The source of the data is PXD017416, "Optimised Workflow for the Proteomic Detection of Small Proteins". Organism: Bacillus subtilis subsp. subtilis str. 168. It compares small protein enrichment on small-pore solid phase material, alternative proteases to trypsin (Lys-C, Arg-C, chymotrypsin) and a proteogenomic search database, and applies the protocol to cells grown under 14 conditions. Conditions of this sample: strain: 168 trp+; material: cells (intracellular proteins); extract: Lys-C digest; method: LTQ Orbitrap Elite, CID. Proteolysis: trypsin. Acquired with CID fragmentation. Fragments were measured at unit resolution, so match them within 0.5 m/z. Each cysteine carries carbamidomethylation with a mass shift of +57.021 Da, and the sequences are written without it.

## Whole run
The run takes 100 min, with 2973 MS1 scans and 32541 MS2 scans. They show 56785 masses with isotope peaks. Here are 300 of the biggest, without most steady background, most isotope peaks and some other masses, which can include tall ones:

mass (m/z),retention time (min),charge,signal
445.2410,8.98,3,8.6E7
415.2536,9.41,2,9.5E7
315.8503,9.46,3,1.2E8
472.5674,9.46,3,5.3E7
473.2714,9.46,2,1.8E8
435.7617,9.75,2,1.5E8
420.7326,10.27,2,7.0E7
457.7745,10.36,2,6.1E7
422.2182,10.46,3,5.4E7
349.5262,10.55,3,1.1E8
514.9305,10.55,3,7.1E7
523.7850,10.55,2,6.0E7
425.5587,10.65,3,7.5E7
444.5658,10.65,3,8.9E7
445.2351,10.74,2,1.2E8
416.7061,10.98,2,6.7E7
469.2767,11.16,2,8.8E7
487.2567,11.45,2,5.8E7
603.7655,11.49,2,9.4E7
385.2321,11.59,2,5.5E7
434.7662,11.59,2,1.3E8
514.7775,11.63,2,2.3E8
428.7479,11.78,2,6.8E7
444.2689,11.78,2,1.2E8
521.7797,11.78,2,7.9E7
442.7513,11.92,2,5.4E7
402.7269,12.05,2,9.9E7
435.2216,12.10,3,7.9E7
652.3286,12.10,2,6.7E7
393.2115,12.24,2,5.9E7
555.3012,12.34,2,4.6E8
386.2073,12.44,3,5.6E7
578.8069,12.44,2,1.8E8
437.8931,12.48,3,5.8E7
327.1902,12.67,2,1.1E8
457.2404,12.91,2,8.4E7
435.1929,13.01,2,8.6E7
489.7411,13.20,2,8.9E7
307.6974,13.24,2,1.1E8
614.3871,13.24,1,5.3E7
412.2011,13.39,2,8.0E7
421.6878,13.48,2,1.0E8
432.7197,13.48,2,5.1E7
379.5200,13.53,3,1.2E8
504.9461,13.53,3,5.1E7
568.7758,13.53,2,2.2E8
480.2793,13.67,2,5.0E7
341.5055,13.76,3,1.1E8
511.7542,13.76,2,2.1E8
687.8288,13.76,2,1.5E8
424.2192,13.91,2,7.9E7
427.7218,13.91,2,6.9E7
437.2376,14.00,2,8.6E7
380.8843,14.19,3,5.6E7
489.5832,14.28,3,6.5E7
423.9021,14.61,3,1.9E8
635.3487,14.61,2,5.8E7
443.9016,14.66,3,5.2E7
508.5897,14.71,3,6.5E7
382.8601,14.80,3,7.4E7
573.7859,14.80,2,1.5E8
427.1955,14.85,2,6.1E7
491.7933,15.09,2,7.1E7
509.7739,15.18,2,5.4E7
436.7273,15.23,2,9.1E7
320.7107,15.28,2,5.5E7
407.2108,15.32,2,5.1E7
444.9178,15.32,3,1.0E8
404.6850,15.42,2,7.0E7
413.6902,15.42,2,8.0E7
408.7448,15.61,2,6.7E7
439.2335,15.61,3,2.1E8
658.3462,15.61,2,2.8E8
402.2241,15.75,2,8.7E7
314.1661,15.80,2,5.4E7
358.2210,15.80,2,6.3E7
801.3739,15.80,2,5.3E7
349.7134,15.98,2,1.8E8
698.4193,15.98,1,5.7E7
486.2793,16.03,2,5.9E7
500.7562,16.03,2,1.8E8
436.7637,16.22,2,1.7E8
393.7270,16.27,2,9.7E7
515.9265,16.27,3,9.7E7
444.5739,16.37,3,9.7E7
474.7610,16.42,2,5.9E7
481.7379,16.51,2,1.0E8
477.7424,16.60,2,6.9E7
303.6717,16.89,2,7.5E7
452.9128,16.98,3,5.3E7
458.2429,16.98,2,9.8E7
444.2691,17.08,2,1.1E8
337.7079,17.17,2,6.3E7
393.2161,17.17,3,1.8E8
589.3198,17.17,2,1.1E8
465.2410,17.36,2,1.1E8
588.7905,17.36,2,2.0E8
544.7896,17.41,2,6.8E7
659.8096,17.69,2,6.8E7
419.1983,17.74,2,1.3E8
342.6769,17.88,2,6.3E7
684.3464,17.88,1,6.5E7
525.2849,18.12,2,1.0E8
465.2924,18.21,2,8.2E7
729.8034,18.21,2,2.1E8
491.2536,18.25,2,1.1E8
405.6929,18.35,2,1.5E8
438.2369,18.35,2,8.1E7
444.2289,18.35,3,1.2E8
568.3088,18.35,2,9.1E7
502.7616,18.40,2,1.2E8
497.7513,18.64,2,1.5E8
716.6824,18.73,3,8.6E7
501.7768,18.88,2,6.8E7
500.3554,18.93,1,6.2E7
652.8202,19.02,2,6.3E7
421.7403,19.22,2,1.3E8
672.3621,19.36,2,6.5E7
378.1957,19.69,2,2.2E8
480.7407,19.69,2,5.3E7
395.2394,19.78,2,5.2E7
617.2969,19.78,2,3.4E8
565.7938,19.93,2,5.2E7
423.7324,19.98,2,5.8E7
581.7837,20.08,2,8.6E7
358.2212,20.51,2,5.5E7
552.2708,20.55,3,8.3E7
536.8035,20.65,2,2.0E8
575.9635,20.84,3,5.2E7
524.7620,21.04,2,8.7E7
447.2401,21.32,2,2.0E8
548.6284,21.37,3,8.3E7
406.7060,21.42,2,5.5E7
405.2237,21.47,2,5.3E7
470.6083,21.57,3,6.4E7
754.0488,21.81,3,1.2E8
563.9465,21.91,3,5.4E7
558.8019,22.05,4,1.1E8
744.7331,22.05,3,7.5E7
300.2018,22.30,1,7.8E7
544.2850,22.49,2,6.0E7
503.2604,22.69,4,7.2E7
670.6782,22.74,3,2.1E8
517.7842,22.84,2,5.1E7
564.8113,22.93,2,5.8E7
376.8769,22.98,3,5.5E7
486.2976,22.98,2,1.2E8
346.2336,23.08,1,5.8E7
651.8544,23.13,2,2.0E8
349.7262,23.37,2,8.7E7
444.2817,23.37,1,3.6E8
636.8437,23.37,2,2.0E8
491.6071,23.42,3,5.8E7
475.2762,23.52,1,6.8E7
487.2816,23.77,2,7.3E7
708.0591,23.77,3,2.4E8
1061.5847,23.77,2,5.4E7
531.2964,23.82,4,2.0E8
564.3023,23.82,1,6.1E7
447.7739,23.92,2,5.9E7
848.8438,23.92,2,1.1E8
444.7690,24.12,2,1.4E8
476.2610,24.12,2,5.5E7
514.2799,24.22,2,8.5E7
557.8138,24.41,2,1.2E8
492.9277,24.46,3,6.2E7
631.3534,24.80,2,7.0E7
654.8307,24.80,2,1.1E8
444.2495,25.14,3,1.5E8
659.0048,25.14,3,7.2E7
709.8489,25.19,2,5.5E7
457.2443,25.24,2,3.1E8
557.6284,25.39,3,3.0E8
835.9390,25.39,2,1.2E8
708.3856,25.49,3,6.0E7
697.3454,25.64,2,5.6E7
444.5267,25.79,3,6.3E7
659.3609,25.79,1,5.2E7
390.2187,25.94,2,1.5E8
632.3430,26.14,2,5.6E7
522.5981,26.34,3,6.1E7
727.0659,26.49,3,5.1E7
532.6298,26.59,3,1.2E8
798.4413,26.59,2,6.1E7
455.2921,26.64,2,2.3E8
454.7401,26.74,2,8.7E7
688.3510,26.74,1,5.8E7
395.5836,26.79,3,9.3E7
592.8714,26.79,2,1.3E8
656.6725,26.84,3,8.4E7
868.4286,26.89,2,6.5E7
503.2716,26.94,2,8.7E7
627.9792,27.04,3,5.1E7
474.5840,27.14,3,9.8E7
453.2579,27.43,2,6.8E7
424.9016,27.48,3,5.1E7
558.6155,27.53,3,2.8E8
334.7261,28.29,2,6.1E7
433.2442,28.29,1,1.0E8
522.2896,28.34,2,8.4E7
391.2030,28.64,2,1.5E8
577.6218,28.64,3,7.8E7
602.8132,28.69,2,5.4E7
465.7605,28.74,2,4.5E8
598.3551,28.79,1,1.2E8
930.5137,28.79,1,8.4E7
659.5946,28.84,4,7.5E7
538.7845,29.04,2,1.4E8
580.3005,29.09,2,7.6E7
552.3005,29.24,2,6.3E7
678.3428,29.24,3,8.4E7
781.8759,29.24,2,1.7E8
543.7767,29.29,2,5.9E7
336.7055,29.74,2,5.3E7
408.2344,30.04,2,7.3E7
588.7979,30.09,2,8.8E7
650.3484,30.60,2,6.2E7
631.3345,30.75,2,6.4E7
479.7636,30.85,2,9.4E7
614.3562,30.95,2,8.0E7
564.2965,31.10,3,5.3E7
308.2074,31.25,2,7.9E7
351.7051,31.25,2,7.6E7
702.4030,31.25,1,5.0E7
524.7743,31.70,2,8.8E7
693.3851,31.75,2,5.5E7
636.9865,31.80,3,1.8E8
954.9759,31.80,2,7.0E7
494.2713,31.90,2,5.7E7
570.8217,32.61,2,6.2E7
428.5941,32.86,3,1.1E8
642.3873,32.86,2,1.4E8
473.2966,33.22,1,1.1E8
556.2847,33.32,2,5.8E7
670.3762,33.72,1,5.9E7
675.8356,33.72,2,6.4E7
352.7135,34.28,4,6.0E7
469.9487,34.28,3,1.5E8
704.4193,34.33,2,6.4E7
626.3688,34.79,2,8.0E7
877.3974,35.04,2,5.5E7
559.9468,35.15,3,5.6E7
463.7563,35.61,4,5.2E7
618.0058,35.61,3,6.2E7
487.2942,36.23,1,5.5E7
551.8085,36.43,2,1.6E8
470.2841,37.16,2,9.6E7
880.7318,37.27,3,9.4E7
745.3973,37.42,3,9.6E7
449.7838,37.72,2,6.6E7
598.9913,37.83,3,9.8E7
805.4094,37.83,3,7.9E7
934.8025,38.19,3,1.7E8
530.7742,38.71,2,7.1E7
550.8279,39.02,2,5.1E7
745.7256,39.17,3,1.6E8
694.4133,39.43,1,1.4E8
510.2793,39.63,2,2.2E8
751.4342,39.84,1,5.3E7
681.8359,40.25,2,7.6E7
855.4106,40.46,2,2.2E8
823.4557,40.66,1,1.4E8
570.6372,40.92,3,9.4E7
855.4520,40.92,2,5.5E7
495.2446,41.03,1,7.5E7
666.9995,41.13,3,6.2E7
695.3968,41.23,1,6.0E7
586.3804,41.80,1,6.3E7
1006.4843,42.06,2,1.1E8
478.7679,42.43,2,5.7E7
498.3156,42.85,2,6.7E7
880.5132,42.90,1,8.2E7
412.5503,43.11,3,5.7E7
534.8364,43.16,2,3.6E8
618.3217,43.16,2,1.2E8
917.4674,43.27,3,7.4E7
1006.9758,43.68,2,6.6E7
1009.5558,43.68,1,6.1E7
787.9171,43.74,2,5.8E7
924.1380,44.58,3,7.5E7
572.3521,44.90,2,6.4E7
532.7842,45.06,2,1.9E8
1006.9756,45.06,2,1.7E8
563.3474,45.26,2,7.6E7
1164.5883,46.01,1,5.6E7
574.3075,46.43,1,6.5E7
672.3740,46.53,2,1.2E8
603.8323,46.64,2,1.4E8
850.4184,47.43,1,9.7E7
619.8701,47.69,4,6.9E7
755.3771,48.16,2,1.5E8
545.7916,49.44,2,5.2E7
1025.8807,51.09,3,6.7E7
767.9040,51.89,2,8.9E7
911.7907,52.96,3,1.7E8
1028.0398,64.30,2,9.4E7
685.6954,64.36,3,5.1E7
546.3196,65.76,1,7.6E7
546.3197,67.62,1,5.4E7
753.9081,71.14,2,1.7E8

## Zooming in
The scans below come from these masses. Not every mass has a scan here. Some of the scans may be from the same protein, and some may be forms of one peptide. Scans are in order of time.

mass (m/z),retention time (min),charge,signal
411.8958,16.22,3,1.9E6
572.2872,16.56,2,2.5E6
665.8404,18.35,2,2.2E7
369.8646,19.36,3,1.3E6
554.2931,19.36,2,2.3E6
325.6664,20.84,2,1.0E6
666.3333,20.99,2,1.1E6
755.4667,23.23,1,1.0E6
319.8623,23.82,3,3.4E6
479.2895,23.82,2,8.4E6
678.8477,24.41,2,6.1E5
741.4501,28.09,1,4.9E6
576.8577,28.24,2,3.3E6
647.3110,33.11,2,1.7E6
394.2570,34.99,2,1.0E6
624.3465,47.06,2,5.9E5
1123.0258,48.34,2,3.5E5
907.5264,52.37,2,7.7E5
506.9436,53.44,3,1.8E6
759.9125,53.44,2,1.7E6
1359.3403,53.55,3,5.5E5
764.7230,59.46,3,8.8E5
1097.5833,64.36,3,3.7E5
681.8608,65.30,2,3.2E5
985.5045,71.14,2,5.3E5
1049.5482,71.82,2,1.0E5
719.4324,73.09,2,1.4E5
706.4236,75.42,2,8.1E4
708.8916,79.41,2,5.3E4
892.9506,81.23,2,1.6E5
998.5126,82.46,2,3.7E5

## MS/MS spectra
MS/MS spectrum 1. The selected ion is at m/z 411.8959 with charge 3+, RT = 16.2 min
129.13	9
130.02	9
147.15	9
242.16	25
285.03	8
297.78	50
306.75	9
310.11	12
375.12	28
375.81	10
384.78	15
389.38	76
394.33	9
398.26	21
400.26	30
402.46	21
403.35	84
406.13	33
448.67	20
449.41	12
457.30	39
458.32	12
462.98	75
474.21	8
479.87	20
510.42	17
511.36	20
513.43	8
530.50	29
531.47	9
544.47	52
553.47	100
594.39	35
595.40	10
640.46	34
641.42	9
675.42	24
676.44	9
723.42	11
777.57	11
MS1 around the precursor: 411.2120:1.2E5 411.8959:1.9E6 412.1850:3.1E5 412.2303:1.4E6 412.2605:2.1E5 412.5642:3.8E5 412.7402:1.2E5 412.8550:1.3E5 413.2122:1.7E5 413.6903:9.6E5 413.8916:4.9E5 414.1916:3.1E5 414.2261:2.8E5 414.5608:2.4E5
Ion assignments:
- 147.15: y1 +K
- 310.11: y2 +Y
- 457.30: y3 +F
- 594.39: y4 +H
- 297.78: y4++
- 723.42: y5 +E
- 398.26: b3 +LRQ
- 511.36: b4 +I
- 640.46: b5 +E
- 777.57: b6 +H
- 389.38: b6++
- 462.98: b7++ +F
- 544.47: b8++ +Y
- 129.13: y1-H2O
- 242.16: a2 or y5+++
- 406.13: precursor-H2O+++
- 458.32: y3 M+1
- 595.40: y4 M+1
- 641.42: b5 M+1
Best match: LRQIEHFYK
Match probability: 0.99
Protein: Vegetative catalase (katA, P26901)

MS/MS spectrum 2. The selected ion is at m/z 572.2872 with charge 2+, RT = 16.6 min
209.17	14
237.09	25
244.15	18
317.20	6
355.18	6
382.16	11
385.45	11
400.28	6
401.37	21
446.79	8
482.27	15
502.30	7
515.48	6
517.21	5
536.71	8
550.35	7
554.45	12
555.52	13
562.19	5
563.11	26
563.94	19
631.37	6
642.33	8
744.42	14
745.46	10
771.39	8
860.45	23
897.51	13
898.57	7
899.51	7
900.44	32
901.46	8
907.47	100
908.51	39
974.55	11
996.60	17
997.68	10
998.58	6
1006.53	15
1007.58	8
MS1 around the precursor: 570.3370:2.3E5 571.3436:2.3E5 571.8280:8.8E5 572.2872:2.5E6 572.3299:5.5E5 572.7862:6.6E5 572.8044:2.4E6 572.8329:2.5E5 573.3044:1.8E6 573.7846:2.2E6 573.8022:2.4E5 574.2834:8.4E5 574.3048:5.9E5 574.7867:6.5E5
Ion assignments:
- 244.15: y2 +PK
- 502.30: y4 +EE
- 631.37: y5 +E
- 744.42: y6 +L
- 907.47: y7 +Y
- 1006.53: y8 +V
- 237.09: b2 +HV
- 400.28: b3 +Y
- 642.33: b5 +LE
- 771.39: b6 +E
- 900.44: b7 +E
- 355.18: y3-H2O
- 382.16: b3-H2O
- 209.17: a2
- 563.11: precursor-H2O++
- 901.46: b7 M+1
- 908.51: y7 M+1
- 1007.58: y8 M+1
Best match: HVYLEEEPK
Match probability: 0.99
Protein: Cell shape-determining protein Mbl (mbl, P39751)

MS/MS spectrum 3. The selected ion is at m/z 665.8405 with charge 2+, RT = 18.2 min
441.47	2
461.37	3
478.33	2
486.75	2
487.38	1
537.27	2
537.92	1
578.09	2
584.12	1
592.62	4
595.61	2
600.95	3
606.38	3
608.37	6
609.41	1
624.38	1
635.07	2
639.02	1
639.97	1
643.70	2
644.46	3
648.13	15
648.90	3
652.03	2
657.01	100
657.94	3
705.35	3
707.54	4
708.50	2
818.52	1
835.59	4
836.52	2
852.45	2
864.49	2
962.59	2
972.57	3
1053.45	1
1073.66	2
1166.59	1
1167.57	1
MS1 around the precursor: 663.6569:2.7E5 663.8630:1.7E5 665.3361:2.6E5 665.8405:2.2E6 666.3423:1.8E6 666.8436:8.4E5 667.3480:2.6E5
Ion assignments:
- 461.37: y4
- 608.37: y5 +F
- 707.54: y6 +V
- 835.59: y7 +Q
- 972.57: y8 +H
- 1073.66: y9 +T
- 624.38: b5
- 478.33: b4-H2O
- 606.38: b5-H2O
- 705.35: b6-H2O
- 852.45: b7-H2O
- 657.01: precursor-H2O++
- 609.41: y5 M+1
- 708.50: y6 M+1
- 836.52: y7 M+1
Best match: EQTHQVFSNLK
Match probability: 0.99
Protein: 2-iminobutanoate/2-iminopropanoate deaminase (ridA, P37552)

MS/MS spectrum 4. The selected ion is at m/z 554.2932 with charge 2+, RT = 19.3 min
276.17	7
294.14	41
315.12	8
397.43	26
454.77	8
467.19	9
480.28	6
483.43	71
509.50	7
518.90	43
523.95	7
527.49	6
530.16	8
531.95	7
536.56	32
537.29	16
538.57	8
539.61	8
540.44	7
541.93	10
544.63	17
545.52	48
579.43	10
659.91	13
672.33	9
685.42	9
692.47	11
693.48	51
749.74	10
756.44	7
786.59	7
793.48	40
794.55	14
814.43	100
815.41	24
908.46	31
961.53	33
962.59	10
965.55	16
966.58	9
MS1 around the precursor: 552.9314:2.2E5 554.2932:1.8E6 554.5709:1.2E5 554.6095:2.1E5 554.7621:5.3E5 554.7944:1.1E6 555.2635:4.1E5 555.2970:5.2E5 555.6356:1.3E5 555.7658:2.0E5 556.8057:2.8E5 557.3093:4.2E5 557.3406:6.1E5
Ion assignments:
- 294.14: y2 +FK
- 579.43: y4 +RE
- 692.47: y5 +L
- 793.48: y6 +T
- 397.43: y6++
- 908.46: y7 +D
- 454.77: y7++
- 965.55: y8 +G
- 483.43: y8++
- 518.90: y9++ +A
- 315.12: b4
- 685.42: b7 +TLR
- 814.43: b8 +E
- 961.53: b9 +F
- 276.17: y2-H2O
- 545.52: precursor-H2O++
- 794.55: y6 M+1
- 815.41: b8 M+1
- 962.59: b9 M+1
- 966.58: y8 M+1
Best match: AAGDTLREFK
Match probability: 0.99
Protein: Sec-independent protein translocase protein TatAy (tatAy, O05522)

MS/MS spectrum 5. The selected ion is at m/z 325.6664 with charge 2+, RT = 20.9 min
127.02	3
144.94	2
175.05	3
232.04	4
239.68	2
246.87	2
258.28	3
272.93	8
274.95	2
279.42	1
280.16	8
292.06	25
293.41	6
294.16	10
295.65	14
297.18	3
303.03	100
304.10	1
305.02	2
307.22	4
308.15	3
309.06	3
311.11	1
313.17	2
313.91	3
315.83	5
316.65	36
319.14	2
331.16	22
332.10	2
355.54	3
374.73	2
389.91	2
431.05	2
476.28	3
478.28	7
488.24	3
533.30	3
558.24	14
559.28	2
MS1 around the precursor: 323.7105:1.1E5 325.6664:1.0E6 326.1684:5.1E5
Ion assignments: -
Best match: no peptide assigned

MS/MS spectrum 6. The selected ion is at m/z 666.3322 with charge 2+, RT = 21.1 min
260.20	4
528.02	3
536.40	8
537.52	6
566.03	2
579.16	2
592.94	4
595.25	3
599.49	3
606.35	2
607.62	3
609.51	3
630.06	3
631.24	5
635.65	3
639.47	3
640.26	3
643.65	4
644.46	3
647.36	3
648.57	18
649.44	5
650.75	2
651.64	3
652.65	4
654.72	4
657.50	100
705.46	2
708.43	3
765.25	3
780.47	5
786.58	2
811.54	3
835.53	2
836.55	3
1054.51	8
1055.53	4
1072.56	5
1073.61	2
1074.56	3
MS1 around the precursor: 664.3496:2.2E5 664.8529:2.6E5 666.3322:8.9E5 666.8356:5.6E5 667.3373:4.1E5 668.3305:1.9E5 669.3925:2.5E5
Ion assignments:
- 260.20: y2 +LK
- 609.51: y5 +FSN(+0.98)
- 708.43: y6 +V
- 836.55: y7 +Q
- 1074.56: y9 +TH
- 1072.56: b9
- 606.35: b5-H2O
- 705.46: b6-H2O
- 1054.51: b9-H2O
- 657.50: precursor-H2O++
- 1073.61: b9 M+1
Best match: EQTHQVFSN(+0.98)LK
Match probability: 0.99
Protein: 2-iminobutanoate/2-iminopropanoate deaminase (ridA, P37552)

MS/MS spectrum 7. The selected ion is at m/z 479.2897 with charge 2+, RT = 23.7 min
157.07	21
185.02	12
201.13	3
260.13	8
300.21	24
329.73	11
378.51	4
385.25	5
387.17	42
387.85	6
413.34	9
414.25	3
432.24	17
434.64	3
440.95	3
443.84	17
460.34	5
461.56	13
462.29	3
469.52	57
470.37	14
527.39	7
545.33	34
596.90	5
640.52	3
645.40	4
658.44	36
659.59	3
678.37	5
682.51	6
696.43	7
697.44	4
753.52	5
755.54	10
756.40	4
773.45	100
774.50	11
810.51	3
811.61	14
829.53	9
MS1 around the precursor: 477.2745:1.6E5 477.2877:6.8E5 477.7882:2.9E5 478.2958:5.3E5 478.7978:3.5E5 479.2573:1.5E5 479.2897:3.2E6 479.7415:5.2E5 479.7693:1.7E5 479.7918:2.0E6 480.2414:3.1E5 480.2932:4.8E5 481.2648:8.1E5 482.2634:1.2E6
Ion assignments:
- 432.24: y3 +REK
- 545.33: y4 +L
- 658.44: y5 +L
- 329.73: y5++
- 773.45: y6 +D
- 387.17: y6++
- 443.84: y7++ +I
- 185.02: b2 +AI
- 300.21: b3 +D
- 413.34: b4 +L
- 682.51: b6 +LR
- 811.61: b7 +E
- 527.39: y4-H2O
- 640.52: y5-H2O
- 755.54: y6-H2O
- 157.07: a2
- 385.25: a4
- 659.59: y5 M+1
- 774.50: y6 M+1
Best match: AIDLLREK
Match probability: 0.99
Protein: Elongation factor Ts (tsf, P80700)

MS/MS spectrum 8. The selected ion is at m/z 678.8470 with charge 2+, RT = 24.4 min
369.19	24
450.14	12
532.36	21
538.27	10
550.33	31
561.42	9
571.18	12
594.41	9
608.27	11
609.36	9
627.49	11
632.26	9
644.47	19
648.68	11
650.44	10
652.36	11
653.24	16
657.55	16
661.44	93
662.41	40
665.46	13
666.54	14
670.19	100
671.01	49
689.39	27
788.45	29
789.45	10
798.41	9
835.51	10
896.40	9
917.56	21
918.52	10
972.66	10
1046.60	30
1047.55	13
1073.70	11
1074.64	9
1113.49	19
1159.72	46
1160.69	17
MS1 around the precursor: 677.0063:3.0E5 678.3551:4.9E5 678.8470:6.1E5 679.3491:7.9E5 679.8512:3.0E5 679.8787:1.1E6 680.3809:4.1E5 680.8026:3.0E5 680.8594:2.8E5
Ion assignments:
- 608.27: y5
- 835.51: y7 +QV
- 972.66: y8 +H
- 1073.70: y9 +T
- 650.44: b5
- 896.40: b7 +VF
- 689.39: y6-H2O
- 632.26: b5-H2O
- 670.19: precursor-H2O++
- 1074.64: y9 M+1
Best match: (+26.02)-EQTHQVFSNLK
Match probability: 0.35
Protein: 2-iminobutanoate/2-iminopropanoate deaminase (ridA, P37552), if the peptide is right

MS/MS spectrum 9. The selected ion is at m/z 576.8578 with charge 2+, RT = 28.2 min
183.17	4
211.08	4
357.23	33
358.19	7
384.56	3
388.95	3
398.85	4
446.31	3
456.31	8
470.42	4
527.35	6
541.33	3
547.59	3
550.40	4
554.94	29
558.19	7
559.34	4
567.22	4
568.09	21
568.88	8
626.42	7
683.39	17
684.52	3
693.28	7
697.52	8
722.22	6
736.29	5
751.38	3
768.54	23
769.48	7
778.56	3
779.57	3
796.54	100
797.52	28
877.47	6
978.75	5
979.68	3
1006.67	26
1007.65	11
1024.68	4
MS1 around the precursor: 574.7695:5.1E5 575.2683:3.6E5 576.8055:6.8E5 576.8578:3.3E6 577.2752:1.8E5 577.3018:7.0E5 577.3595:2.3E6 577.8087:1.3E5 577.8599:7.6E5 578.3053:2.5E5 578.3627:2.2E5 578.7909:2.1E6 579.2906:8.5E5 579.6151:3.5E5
Ion assignments:
- 357.23: y3 +PIK
- 470.42: y4 +L
- 527.35: y5 +G
- 697.52: y7 +GL
- 456.31: b4
- 626.42: b6 +GL
- 683.39: b7 +G
- 796.54: b8 +L
- 1006.67: b10 +PI
- 778.56: b8-H2O
- 768.54: a8
- 568.09: precursor-H2O++
- 358.19: y3 M+1
- 684.52: b7 M+1
- 797.52: b8 M+1
- 1007.65: b10 M+1
Best match: RVAEGLGLPIK
Match probability: 0.98
Protein: Vegetative catalase (katA, P26901)

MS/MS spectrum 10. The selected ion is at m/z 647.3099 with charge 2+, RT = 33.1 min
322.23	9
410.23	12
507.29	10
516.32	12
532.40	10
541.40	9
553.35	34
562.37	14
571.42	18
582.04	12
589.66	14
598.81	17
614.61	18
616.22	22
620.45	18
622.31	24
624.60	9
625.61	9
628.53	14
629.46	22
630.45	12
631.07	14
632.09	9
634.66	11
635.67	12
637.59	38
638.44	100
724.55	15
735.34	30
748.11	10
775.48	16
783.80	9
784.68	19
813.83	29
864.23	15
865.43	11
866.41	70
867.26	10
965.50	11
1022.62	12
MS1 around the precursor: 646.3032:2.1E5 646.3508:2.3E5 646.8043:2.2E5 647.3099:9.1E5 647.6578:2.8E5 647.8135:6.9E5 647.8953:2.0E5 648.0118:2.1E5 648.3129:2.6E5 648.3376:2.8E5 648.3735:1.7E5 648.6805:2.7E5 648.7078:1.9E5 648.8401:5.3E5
Ion assignments:
- 507.29: y4
- 622.31: y5 +D
- 735.34: y6 +L
- 866.41: y7 +M
- 965.50: y8 +V
- 1022.62: y9 +G
- 562.37: y10++ +T
- 553.35: y10-H2O++
- 410.23: b5-H2O
- 541.40: b6-H2O
- 638.44: precursor-H2O++
- 867.26: y7 M+1
Best match: IGTGVMLDNMDK
Match probability: 0.99
Protein: Cell shape-determining protein Mbl (mbl, P39751)

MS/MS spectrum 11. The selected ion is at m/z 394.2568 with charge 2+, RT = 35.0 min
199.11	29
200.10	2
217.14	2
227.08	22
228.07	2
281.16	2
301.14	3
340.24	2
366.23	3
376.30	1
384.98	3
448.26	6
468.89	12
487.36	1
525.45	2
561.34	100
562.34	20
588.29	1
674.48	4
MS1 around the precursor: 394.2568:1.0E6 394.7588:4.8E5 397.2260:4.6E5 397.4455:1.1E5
Ion assignments:
- 301.14: y3 +GPK
- 448.26: y4 +F
- 561.34: y5 +I
- 674.48: y6 +I
- 227.08: b2 +LI
- 340.24: b3 +I
- 487.36: b4 +F
- 199.11: a2
- 562.34: y5 M+1
Best match: LIIFGPK
Match probability: 0.99
Protein: Sec-independent protein translocase protein TatAy (tatAy, O05522)

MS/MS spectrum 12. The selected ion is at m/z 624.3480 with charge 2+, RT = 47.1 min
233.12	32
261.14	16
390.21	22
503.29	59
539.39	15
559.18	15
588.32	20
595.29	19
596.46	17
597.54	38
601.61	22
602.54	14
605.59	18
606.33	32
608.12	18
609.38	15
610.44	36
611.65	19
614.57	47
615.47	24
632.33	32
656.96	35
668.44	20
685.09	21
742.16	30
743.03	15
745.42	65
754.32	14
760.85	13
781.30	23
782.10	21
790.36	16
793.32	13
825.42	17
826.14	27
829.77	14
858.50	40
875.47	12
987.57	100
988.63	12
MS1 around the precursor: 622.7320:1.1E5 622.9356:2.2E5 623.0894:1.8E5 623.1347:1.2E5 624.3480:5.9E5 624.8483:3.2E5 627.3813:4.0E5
Ion assignments:
- 632.33: y5
- 745.42: y6 +I
- 858.50: y7 +L
- 987.57: y8 +E
- 261.14: b2 +FI
- 390.21: b3 +E
- 233.12: a2
- 503.29: y4 or b4
- 988.63: y8 M+1
Best match: FIELIENEIK
Match probability: 0.99
Protein: Sporulation inhibitor sda (sda, Q7WY62)

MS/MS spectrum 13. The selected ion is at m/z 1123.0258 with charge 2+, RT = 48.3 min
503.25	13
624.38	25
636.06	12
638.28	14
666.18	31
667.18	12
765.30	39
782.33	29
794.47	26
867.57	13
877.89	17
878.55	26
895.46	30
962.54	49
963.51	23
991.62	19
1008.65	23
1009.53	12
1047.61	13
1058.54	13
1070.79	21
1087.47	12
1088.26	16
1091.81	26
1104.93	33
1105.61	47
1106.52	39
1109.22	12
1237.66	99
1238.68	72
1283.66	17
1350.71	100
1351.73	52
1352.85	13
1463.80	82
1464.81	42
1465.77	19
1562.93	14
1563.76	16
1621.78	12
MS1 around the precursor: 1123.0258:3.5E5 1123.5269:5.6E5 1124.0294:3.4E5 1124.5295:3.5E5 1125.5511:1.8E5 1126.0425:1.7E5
Ion assignments:
- 624.38: y5
- 794.47: y7 +GI
- 962.54: y9 +PA
- 1237.66: y11 +DC
- 1350.71: y12 +I
- 1463.80: y13 +I
- 1562.93: y14 +V
- 782.33: b6
- 895.46: b7 +I
- 1008.65: b8 +I
- 1283.66: b10 +DC
- 1621.78: b14
- 503.25: b4-NH3
- 765.30: b6-NH3
- 878.55: b7-NH3
- 991.62: b8-NH3
- 867.57: a7
- 1105.61: b9-H2O or y10-NH3
- 963.51: y9 M+1
- 1009.53: b8 M+1
- 1238.68: y11 M+1
- 1351.73: y12 M+1
- 1464.81: y13 M+1
- 1563.76: y14 M+1
Best match: QEFDYVIIDCPAGIEQGYK
Match probability: 0.90
Protein: Septum site-determining protein MinD (minD, Q01464)

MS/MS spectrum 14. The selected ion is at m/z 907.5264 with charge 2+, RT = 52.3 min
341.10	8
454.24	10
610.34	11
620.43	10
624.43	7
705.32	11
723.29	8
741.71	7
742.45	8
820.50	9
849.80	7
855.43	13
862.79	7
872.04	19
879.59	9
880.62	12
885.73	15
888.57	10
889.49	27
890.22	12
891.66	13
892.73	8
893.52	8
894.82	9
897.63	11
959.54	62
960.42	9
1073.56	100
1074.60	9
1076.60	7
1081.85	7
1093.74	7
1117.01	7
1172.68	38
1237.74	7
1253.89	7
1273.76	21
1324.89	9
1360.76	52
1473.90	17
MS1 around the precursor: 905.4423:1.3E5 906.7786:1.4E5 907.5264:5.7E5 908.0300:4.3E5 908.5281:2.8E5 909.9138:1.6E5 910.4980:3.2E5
Ion assignments:
- 620.43: y6
- 959.54: y9 +PEI
- 1073.56: y10 +N
- 1172.68: y11 +V
- 1273.76: y12 +T
- 1360.76: y13 +S
- 1473.90: y14 +I
- 341.10: b4
- 454.24: b5 +I
- 855.43: b9
- 624.43: b7-H2O
- 1237.74: a13
- 960.42: y9 M+1
- 1074.60: y10 M+1
Best match: IGAVISTVNPEIAFAAIK
Match probability: 0.99
Protein: N-acetylglucosaminyldiphosphoundecaprenol N-acetyl-beta-D-mannosaminyltransferase (tagA, P27620)

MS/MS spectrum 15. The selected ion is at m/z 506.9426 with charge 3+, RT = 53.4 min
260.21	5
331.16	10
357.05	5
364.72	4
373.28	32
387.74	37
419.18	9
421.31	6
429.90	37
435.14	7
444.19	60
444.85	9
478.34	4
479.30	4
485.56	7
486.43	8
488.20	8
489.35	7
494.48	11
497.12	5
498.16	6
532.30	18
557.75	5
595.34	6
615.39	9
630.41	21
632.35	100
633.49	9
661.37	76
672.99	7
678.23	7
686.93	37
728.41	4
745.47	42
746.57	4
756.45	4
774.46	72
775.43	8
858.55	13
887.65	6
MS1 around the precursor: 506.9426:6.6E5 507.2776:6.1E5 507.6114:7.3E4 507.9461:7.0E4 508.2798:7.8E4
Against scan 12, the neutral mass is about 271.12 Da heavier. Recurring here: scan 12's y5, y6 and y7. Shifted by that mass: that scan's b2 to 532.30 (b4 here), b3 to 661.37 (b5 here).
Ion assignments:
- 260.21: y2 +IK
- 632.35: y5 +ENE
- 745.47: y6 +I
- 373.28: y6++
- 858.55: y7 +L
- 429.90: y7++
- 494.48: y8++ +E
- 419.18: b3 +RDF
- 532.30: b4 +I
- 661.37: b5 +E
- 331.16: b5++
- 774.46: b6 +L
- 387.74: b6++
- 887.65: b7 +I
- 444.19: b7++
- 630.41: b10++ +ENE
- 686.93: b11++ +I
- 728.41: y6-NH3
- 672.99: y11-H2O++
- 756.45: b6-H2O
- 615.39: y10-H2O++ or y5-NH3
- 633.49: y5 M+1
- 746.57: y6 M+1
- 775.43: b6 M+1
Best match: RDFIELIENEIK
Match probability: 0.99
Protein: Sporulation inhibitor sda (sda, Q7WY62)

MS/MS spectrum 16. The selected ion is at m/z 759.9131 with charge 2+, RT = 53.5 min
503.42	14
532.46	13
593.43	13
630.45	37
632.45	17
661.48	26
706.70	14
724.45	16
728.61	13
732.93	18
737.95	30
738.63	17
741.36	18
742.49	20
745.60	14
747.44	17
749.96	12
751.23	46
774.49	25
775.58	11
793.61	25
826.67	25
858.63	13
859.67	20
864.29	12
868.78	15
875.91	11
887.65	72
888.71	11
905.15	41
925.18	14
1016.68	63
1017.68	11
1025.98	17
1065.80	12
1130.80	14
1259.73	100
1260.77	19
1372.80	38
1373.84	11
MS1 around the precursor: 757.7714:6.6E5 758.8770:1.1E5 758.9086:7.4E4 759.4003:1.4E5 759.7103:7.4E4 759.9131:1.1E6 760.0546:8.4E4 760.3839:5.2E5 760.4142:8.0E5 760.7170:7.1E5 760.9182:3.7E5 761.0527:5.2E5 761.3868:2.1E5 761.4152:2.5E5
The same neutral mass as scan 15, at another charge and at about the same time. The peaks in common include scan 15's b4, b5, b6, b7, b10++, y5, y6 and y7.
Ion assignments:
- 503.42: y4
- 632.45: y5 +E
- 745.60: y6 +I
- 858.63: y7 +L
- 532.46: b4
- 661.48: b5 +E
- 774.49: b6 +L
- 887.65: b7 +I
- 1016.68: b8 +E
- 1130.80: b9 +N
- 1259.73: b10 +E
- 630.45: b10++
- 1372.80: b11 +I
- 859.67: a7
- 751.23: precursor-H2O++
- 775.58: b6 M+1
- 888.71: b7 M+1
- 1017.68: b8 M+1
- 1260.77: b10 M+1
- 1373.84: b11 M+1
Best match: RDFIELIENEIK
Match probability: 0.99
Protein: Sporulation inhibitor sda (sda, Q7WY62)

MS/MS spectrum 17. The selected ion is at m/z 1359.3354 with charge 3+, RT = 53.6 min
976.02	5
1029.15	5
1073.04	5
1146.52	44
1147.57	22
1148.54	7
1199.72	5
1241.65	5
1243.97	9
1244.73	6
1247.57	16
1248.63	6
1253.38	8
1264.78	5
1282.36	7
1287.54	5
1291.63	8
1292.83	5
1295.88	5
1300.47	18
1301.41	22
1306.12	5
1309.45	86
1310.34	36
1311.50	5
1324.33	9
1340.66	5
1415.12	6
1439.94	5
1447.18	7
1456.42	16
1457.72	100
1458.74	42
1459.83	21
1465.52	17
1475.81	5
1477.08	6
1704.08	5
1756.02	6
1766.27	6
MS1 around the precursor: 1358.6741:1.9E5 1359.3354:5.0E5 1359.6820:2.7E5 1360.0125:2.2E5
Ion assignments:
- 1146.52: y11
- 1247.57: y12 +T
- 1457.72: y14 +PL
- 1475.81: b15
- 1073.04: b20++
- 1253.38: b24++
- 1309.45: b25++ +I
- 1465.52: b28++ +PLT
- 1291.63: y24-H2O++
- 1456.42: b28-H2O++
- 1243.97: y23++ or b24-H2O++
- 1300.47: y24++ or b25-H2O++
- 1147.57: y11 M+1
- 1248.63: y12 M+1
- 1458.74: y14 M+1
Best match: HAPAAIGPYSQGIIVNNMFYSSGQ(+0.98)IPLTPSGEMVNGDIK picked at isotope +1
Match probability: 0.35
Lower-ranked matches: HAPAAIGPYSQ(+0.98)GIIVNNMFYSSGQIPLTPSGEMVNGDIK picked at isotope +1, probability 0.15
Protein: 2-iminobutanoate/2-iminopropanoate deaminase (ridA, P37552), if the peptide is right

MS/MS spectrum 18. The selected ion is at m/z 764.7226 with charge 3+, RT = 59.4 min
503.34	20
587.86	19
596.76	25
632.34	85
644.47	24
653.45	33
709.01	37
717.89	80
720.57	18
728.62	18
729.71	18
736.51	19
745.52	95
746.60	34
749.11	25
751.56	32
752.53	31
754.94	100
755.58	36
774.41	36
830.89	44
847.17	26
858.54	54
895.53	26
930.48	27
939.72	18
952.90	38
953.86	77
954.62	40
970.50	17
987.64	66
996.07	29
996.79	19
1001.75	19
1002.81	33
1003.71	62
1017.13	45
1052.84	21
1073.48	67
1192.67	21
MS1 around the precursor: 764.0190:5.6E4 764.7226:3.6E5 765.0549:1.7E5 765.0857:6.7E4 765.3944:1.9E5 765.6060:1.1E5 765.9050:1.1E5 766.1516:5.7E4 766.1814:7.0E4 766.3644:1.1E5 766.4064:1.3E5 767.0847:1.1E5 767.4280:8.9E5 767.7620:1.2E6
Compared with scan 16, the neutral mass is about 773.33 Da heavier. Shared peaks include that scan's y4, y5, y6 and y7. Shifted by that mass, divided by the ion's charge: that scan's b10++ to 1017.13 (b17++ here).
Ion assignments:
- 503.34: y4
- 632.34: y5 +E
- 745.52: y6 +I
- 858.54: y7 +L
- 987.64: y8 +E
- 996.07: y16++
- 930.48: b8
- 1192.67: b10 +DF
- 596.76: b10++
- 653.45: b11++ +I
- 717.89: b12++ +E
- 830.89: b14++ +LI
- 895.53: b15++ +E
- 952.90: b16++ +N
- 1017.13: b17++ +E
- 1073.48: b18++ +I
- 970.50: y8-NH3
- 587.86: b10-H2O++
- 644.47: b11-H2O++
- 774.41: b7 or b13++
- 746.60: y6 M+1
Best match: ATEMNLNRDFIELIENEIK
Match probability: 0.99
Protein: Sporulation inhibitor sda (sda, Q7WY62)

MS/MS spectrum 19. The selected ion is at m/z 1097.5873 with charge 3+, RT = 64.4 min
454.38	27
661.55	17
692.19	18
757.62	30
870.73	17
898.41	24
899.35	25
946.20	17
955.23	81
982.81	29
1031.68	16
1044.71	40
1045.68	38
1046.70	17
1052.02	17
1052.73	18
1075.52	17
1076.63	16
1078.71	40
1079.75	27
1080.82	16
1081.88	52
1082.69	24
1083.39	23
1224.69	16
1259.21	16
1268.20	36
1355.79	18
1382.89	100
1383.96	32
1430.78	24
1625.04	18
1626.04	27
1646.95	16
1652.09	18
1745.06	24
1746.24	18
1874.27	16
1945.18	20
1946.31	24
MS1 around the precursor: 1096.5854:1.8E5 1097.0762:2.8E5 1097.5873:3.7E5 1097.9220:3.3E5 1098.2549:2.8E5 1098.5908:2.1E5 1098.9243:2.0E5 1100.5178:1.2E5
Ion assignments:
- 757.62: y7
- 870.73: y8 +L
- 1382.89: y13
- 692.19: y13++
- 898.41: b16++
- 955.23: b17++ +L
- 1081.88: y20-H2O++
- 946.20: b17-H2O++
- 1383.96: y13 M+1
Best match: KLPQVDAPDFDQILSQLPTADQLPDIATIK
Match probability: 0.60
Protein: Uncharacterized protein YhgE (yhgE, P32399), if the peptide is right

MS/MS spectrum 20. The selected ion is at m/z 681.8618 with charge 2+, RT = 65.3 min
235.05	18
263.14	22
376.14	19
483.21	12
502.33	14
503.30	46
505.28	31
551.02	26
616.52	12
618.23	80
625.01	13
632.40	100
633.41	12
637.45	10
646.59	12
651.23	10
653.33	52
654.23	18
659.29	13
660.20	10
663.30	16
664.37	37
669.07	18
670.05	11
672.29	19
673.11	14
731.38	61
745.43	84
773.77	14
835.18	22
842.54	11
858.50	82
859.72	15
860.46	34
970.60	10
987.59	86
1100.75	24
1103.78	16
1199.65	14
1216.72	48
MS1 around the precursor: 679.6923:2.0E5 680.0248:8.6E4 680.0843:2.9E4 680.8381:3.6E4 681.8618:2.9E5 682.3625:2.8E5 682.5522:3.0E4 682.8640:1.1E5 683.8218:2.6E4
Compared with scan 12, the neutral mass is about 115.03 Da heavier. Shared peaks include that scan's y5, y6, y7 and y8. Shifted by that mass: that scan's b2 to 376.14 (b3 here), b3 to 505.28 (b4 here).
Ion assignments:
- 503.30: y4
- 632.40: y5 +E
- 745.43: y6 +I
- 858.50: y7 +L
- 987.59: y8 +E
- 1100.75: y9 +I
- 551.02: y9++
- 263.14: b2 +DF
- 376.14: b3 +I
- 505.28: b4 +E
- 618.23: b5 +L
- 731.38: b6 +I
- 860.46: b7 +E
- 1216.72: b10 +NEI
- 970.60: y8-NH3
- 842.54: b7-H2O
- 1199.65: b10-NH3
- 235.05: a2
- 633.41: y5 M+1
Best match: DFIELIENEIK
Match probability: 0.99
Protein: Sporulation inhibitor sda (sda, Q7WY62)

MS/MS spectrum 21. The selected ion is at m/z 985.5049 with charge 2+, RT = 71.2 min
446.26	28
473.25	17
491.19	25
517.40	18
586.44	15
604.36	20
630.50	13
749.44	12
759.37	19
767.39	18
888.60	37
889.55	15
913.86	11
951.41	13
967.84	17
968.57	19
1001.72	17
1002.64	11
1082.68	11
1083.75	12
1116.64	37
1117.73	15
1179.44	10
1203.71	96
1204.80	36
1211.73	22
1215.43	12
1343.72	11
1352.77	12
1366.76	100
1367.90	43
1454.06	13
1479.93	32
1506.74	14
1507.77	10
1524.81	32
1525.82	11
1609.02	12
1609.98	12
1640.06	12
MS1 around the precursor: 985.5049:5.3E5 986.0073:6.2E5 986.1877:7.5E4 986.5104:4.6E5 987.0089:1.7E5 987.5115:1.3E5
Ion assignments:
- 446.26: y4
- 517.40: y5 +A
- 630.50: y6 +L
- 759.37: y7 +E
- 888.60: y8 +E
- 1001.72: y9 +L
- 1116.64: y10 +D
- 1203.71: y11 +S
- 1366.76: y12 +Y
- 1479.93: y13 +I
- 1609.02: y14 +E
- 491.19: b4
- 604.36: b5 +I
- 767.39: b6 +Y
- 1082.68: b9 +SDL
- 1211.73: b10 +E
- 1524.81: b13 +ELA
- 1640.06: b14 +D
- 473.25: b4-H2O
- 586.44: b5-H2O
- 749.44: b6-H2O
- 951.41: b8-H2O
- 1506.74: b13-H2O
- 889.55: y8 M+1
- 1002.64: y9 M+1
- 1117.73: y10 M+1
- 1204.80: y11 M+1
- 1367.90: y12 M+1
- 1507.77: b13-H2O M+1
- 1525.82: b13 M+1
- 1609.98: y14 M+1
Best match: TFIEIYSDLEELADIAK
Match probability: 0.99
Protein: Regulatory protein DegR (degR, P68731)

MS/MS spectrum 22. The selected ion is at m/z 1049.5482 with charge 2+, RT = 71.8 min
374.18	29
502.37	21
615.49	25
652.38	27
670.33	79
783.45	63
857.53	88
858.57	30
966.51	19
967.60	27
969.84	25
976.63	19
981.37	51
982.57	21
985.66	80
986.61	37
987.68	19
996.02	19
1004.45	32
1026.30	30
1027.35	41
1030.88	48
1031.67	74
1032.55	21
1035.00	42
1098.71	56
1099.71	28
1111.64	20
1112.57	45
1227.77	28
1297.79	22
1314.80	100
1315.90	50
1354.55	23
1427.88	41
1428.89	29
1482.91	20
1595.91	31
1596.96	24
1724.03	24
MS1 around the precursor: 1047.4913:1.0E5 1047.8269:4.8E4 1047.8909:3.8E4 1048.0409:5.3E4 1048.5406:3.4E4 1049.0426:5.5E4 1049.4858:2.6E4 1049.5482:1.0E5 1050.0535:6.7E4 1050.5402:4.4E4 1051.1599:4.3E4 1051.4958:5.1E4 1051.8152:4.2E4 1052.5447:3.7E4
Ion assignments:
- 670.33: y5
- 783.45: y6 +L
- 982.57: y9 +AGA
- 1482.91: y14
- 1724.03: y17 +SPG
- 967.60: y19++ +PL
- 374.18: b3 +YPL
- 615.49: b6 +SPG
- 1427.88: b15
- 652.38: y5-H2O
- 1428.89: b15 M+1
Best match: YPLSPGLMAGQAGALLHLCK picked at isotope +1
Match probability: 0.40
Lower-ranked matches: YPLSPGLMAGQ(+0.98)AGALLHLCK, probability 0.10
Protein: Type 2 lantipeptide synthetase LanM (lanM, A0A8I1WDH1), if the peptide is right

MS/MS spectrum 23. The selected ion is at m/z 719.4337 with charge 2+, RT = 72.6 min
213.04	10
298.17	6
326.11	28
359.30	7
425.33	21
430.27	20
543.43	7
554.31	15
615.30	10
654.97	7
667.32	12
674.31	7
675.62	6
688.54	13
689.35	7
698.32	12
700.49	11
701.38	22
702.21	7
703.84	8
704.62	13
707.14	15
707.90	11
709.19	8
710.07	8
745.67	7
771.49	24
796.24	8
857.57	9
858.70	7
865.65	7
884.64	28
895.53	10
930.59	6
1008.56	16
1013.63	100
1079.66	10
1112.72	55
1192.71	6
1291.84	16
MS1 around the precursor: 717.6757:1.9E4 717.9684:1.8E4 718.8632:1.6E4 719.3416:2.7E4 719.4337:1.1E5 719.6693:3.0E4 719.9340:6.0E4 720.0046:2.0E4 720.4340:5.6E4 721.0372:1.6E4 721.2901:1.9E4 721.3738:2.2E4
Ion assignments:
- 359.30: y3 +LVK
- 430.27: y4 +A
- 543.43: y5 +I
- 771.49: y7 +EV
- 884.64: y8 +I
- 1013.63: y9 +E
- 1112.72: y10 +V
- 213.04: b2 +(+26.02)-DA
- 326.11: b3 +L
- 425.33: b4 +V
- 554.31: b5 +E
- 667.32: b6 +I
- 895.53: b8 +EV
- 1008.56: b9 +I
- 1079.66: b10 +A
- 1192.71: b11 +L
- 1291.84: b12 +V
- 298.17: a3
Best match: (+26.02)-DALVEIEVIALVK
Match probability: 0.90
Protein: 2-iminobutanoate/2-iminopropanoate deaminase (ridA, P37552)

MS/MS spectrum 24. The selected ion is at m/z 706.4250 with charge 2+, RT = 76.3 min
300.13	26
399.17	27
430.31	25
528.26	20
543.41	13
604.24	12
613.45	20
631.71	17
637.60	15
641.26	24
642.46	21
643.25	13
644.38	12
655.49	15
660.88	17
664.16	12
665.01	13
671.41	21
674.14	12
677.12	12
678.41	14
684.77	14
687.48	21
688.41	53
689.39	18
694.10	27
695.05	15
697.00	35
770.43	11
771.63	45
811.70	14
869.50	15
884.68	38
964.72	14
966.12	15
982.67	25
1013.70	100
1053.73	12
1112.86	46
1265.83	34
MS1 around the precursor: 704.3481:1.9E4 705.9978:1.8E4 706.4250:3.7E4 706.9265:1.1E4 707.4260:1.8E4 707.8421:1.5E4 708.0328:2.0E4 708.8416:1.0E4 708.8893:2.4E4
Compared with scan 23, this peptide measures about 26.02 Da lighter. The peaks in common include scan 23's y4, y5, y7, y8, y9 and y10. Moved by the same mass: that scan's b3 to 300.13, b4 to 399.17, b5 to 528.26, b6 to 641.26, b8 to 869.50.
Ion assignments:
- 430.31: y4
- 543.41: y5 +I
- 771.63: y7 +EV
- 884.68: y8 +I
- 1013.70: y9 +E
- 1112.86: y10 +V
- 300.13: b3 +DAL
- 399.17: b4 +V
- 528.26: b5 +E
- 641.26: b6 +I
- 770.43: b7 +E
- 869.50: b8 +V
- 982.67: b9 +I
- 1053.73: b10 +A
- 1265.83: b12 +LV
- 964.72: b9-H2O
- 613.45: y11++ or a6
- 697.00: precursor-H2O++
Best match: DALVEIEVIALVK
Match probability: 0.99
Protein: 2-iminobutanoate/2-iminopropanoate deaminase (ridA, P37552)

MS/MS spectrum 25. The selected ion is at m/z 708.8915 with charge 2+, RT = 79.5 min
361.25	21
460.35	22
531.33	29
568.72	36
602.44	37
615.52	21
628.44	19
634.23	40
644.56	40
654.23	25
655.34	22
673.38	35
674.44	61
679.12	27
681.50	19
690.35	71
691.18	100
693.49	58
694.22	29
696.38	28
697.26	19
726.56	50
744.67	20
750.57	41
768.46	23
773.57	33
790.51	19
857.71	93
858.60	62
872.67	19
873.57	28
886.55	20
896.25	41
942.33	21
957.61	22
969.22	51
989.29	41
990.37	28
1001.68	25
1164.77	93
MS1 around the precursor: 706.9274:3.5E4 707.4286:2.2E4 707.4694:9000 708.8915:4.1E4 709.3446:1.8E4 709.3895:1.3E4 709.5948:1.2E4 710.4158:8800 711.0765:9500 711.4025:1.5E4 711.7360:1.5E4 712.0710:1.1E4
Ion assignments:
- 361.25: y3 +EGR
- 460.35: y4 +V
- 674.44: y6 +DV
- 773.57: y7 +V
- 886.55: y8 +L
- 1001.68: y9 +D
- 1164.77: y10 +Y
- 531.33: b4
- 644.56: b5 +L
- 957.61: b8 +VDV
Best match: (+26.02)-IIYDLVDVVEGR
Match probability: 0.85
Protein: Septum site-determining protein MinD (minD, Q01464)

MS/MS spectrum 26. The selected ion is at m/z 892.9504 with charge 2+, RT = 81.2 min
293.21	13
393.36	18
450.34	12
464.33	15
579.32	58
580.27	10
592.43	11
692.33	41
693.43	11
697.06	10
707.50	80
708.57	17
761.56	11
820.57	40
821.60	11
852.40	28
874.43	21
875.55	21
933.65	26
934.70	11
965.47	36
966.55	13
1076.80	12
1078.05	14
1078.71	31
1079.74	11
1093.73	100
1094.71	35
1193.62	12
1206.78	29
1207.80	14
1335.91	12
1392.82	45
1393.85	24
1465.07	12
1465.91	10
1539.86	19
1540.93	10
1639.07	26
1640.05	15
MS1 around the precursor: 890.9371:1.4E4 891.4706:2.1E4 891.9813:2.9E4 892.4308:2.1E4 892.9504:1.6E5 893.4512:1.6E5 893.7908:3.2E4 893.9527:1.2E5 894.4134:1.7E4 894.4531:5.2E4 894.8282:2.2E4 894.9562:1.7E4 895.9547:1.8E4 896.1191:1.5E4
Ion assignments:
- 393.36: y3 +FVK
- 464.33: y4 +A
- 592.43: y5 +Q
- 707.50: y6 +D
- 820.57: y7 +L
- 933.65: y8 +L
- 1093.73: y9 +C
- 1206.78: y10 +I
- 1335.91: y11 +E
- 1465.07: y12 +E
- 450.34: b3 +(+26.02)-FFE
- 579.32: b4 +E
- 692.33: b5 +I
- 852.40: b6 +C
- 965.47: b7 +L
- 1078.71: b8 +L
- 1193.62: b9 +D
- 1392.82: b11 +QA
- 1539.86: b12 +F
- 1639.07: b13 +V
- 1076.80: y9-NH3
- 293.21: a2
- 580.27: b4 M+1
- 693.43: b5 M+1
- 708.57: y6 M+1
- 821.60: y7 M+1
- 934.70: y8 M+1
- 966.55: b7 M+1
- 1079.74: b8 M+1
- 1094.71: y9 M+1
- 1207.80: y10 M+1
- 1393.85: b11 M+1
- 1465.91: y12 M+1
- 1540.93: b12 M+1
- 1640.05: b13 M+1
Best match: (+26.02)-FFEEICLLDQAFVK
Match probability: 0.90
Protein: Elongation factor Ts (tsf, P80700)

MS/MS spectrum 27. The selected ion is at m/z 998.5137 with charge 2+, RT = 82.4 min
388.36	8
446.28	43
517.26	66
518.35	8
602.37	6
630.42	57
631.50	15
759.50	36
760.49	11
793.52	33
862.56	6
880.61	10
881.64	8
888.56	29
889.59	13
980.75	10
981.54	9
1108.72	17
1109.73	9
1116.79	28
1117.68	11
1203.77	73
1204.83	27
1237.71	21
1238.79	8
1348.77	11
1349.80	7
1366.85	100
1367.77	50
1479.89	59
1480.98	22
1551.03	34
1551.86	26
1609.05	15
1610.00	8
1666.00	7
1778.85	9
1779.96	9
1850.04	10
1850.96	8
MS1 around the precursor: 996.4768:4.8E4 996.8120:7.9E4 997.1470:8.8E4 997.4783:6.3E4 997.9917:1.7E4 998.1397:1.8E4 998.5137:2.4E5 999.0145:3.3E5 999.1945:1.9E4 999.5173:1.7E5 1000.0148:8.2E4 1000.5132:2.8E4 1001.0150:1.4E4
Against scan 21, the neutral mass is about 26.02 Da heavier. Shared peaks include scan 21's y4, y7, y8, y10, y11, y12, y13 and y14. Moved by the same mass: scan 21's b6 to 793.52, b9 to 1108.72, b10 to 1237.71, b13 to 1551.03, b14 to 1666.00.
Ion assignments:
- 446.28: y4
- 759.50: y7 +ELA
- 888.56: y8 +E
- 1116.79: y10 +DL
- 1203.77: y11 +S
- 1366.85: y12 +Y
- 1479.89: y13 +I
- 1609.05: y14 +E
- 388.36: b3 +(+26.02)-TFI
- 793.52: b6 +EIY
- 880.61: b7 +S
- 1108.72: b9 +DL
- 1237.71: b10 +E
- 1551.03: b13 +ELA
- 1666.00: b14 +D
- 1778.85: b15 +I
- 1850.04: b16 +A
- 862.56: b7-H2O
- 517.26: b4 or y5
- 630.42: y6 or b5
- 1348.77: b11-H2O or y12-H2O
- 760.49: y7 M+1
- 889.59: y8 M+1
- 1109.73: b9 M+1
- 1117.68: y10 M+1
- 1204.83: y11 M+1
- 1238.79: b10 M+1
- 1367.77: y12 M+1
- 1480.98: y13 M+1
- 1551.86: b13 M+1
- 1610.00: y14 M+1
- 1779.96: b15 M+1
- 1850.96: b16 M+1
Best match: (+26.02)-TFIEIYSDLEELADIAK
Match probability: 0.80
Protein: Regulatory protein DegR (degR, P68731), if the peptide is right

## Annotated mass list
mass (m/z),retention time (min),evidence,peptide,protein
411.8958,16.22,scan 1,LRQIEHFYK,katA
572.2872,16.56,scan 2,HVYLEEEPK,mbl
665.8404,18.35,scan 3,EQTHQVFSNLK,ridA
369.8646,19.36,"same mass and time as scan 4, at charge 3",AAGDTLREFK,tatAy
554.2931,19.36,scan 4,AAGDTLREFK,tatAy
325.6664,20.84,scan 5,unlabelled,-
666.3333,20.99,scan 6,EQTHQVFSN(+0.98)LK,ridA
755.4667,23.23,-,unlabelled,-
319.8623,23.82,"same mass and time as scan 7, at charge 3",AIDLLREK,tsf
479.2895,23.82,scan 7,AIDLLREK,tsf
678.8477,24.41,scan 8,(+26.02)-EQTHQVFSNLK (only a guess),"ridA, if the peptide is right"
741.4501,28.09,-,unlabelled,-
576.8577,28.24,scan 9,RVAEGLGLPIK,katA
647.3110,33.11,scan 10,IGTGVMLDNMDK,mbl
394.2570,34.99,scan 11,LIIFGPK,tatAy
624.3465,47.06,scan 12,FIELIENEIK,sda
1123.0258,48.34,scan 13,QEFDYVIIDCPAGIEQGYK,minD
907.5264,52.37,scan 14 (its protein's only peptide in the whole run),IGAVISTVNPEIAFAAIK,tagA (rests on one peptide)
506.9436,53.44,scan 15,RDFIELIENEIK,sda
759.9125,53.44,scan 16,RDFIELIENEIK,sda
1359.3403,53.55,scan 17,HAPAAIGPYSQGIIVNNMFYSSGQ(+0.98)IPLTPSGEMVNGDIK picked at isotope +1 (only a guess),"ridA, if the peptide is right"
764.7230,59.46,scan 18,ATEMNLNRDFIELIENEIK,sda
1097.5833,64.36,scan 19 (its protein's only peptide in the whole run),KLPQVDAPDFDQILSQLPTADQLPDIATIK (uncertain),"yhgE, if the peptide is right (rests on one peptide)"
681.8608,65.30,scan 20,DFIELIENEIK,sda
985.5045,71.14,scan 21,TFIEIYSDLEELADIAK,degR
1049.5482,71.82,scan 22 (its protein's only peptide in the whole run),YPLSPGLMAGQAGALLHLCK picked at isotope +1 (only a guess),"lanM, if the peptide is right (rests on one peptide)"
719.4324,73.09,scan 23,(+26.02)-DALVEIEVIALVK,ridA
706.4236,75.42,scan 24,DALVEIEVIALVK,ridA
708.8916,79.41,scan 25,(+26.02)-IIYDLVDVVEGR,minD
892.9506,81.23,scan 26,(+26.02)-FFEEICLLDQAFVK,tsf
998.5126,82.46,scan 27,(+26.02)-TFIEIYSDLEELADIAK (uncertain),"degR, if the peptide is right"

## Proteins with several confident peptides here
- Scans 1 and 9: 2 peptides of Vegetative catalase (katA, P26901). These scans cover residues 454-462 and 470-480 of its 483 residues.
- Scans 2 and 10: 2 peptides of Cell shape-determining protein Mbl (mbl, P39751). These scans cover residues 125-133 and 315-326 of its 333 residues.
- Scans 3, 6, 23 and 24: 2 peptides of 2-iminobutanoate/2-iminopropanoate deaminase (ridA, P37552). These scans cover residues 48-58 and 113-125 of its 125 residues. Scans 8 and 17 may belong here too.
- Scans 4 and 11: 2 peptides of Sec-independent protein translocase protein TatAy (tatAy, O05522). These scans cover residues 16-22 and 30-39 of its 57 residues.
- Scans 7 and 26: 2 peptides of Elongation factor Ts (tsf, P80700). These scans cover residues 36-43 and 234-247 of its 293 residues.
- Scans 12, 15, 16, 18 and 20: 4 peptides of Sporulation inhibitor sda (sda, Q7WY62). These scans cover residues 22-40 of its 52 residues.
- Scans 13 and 25: 2 peptides of Septum site-determining protein MinD (minD, Q01464). These scans cover residues 56-67 and 112-130 of its 268 residues.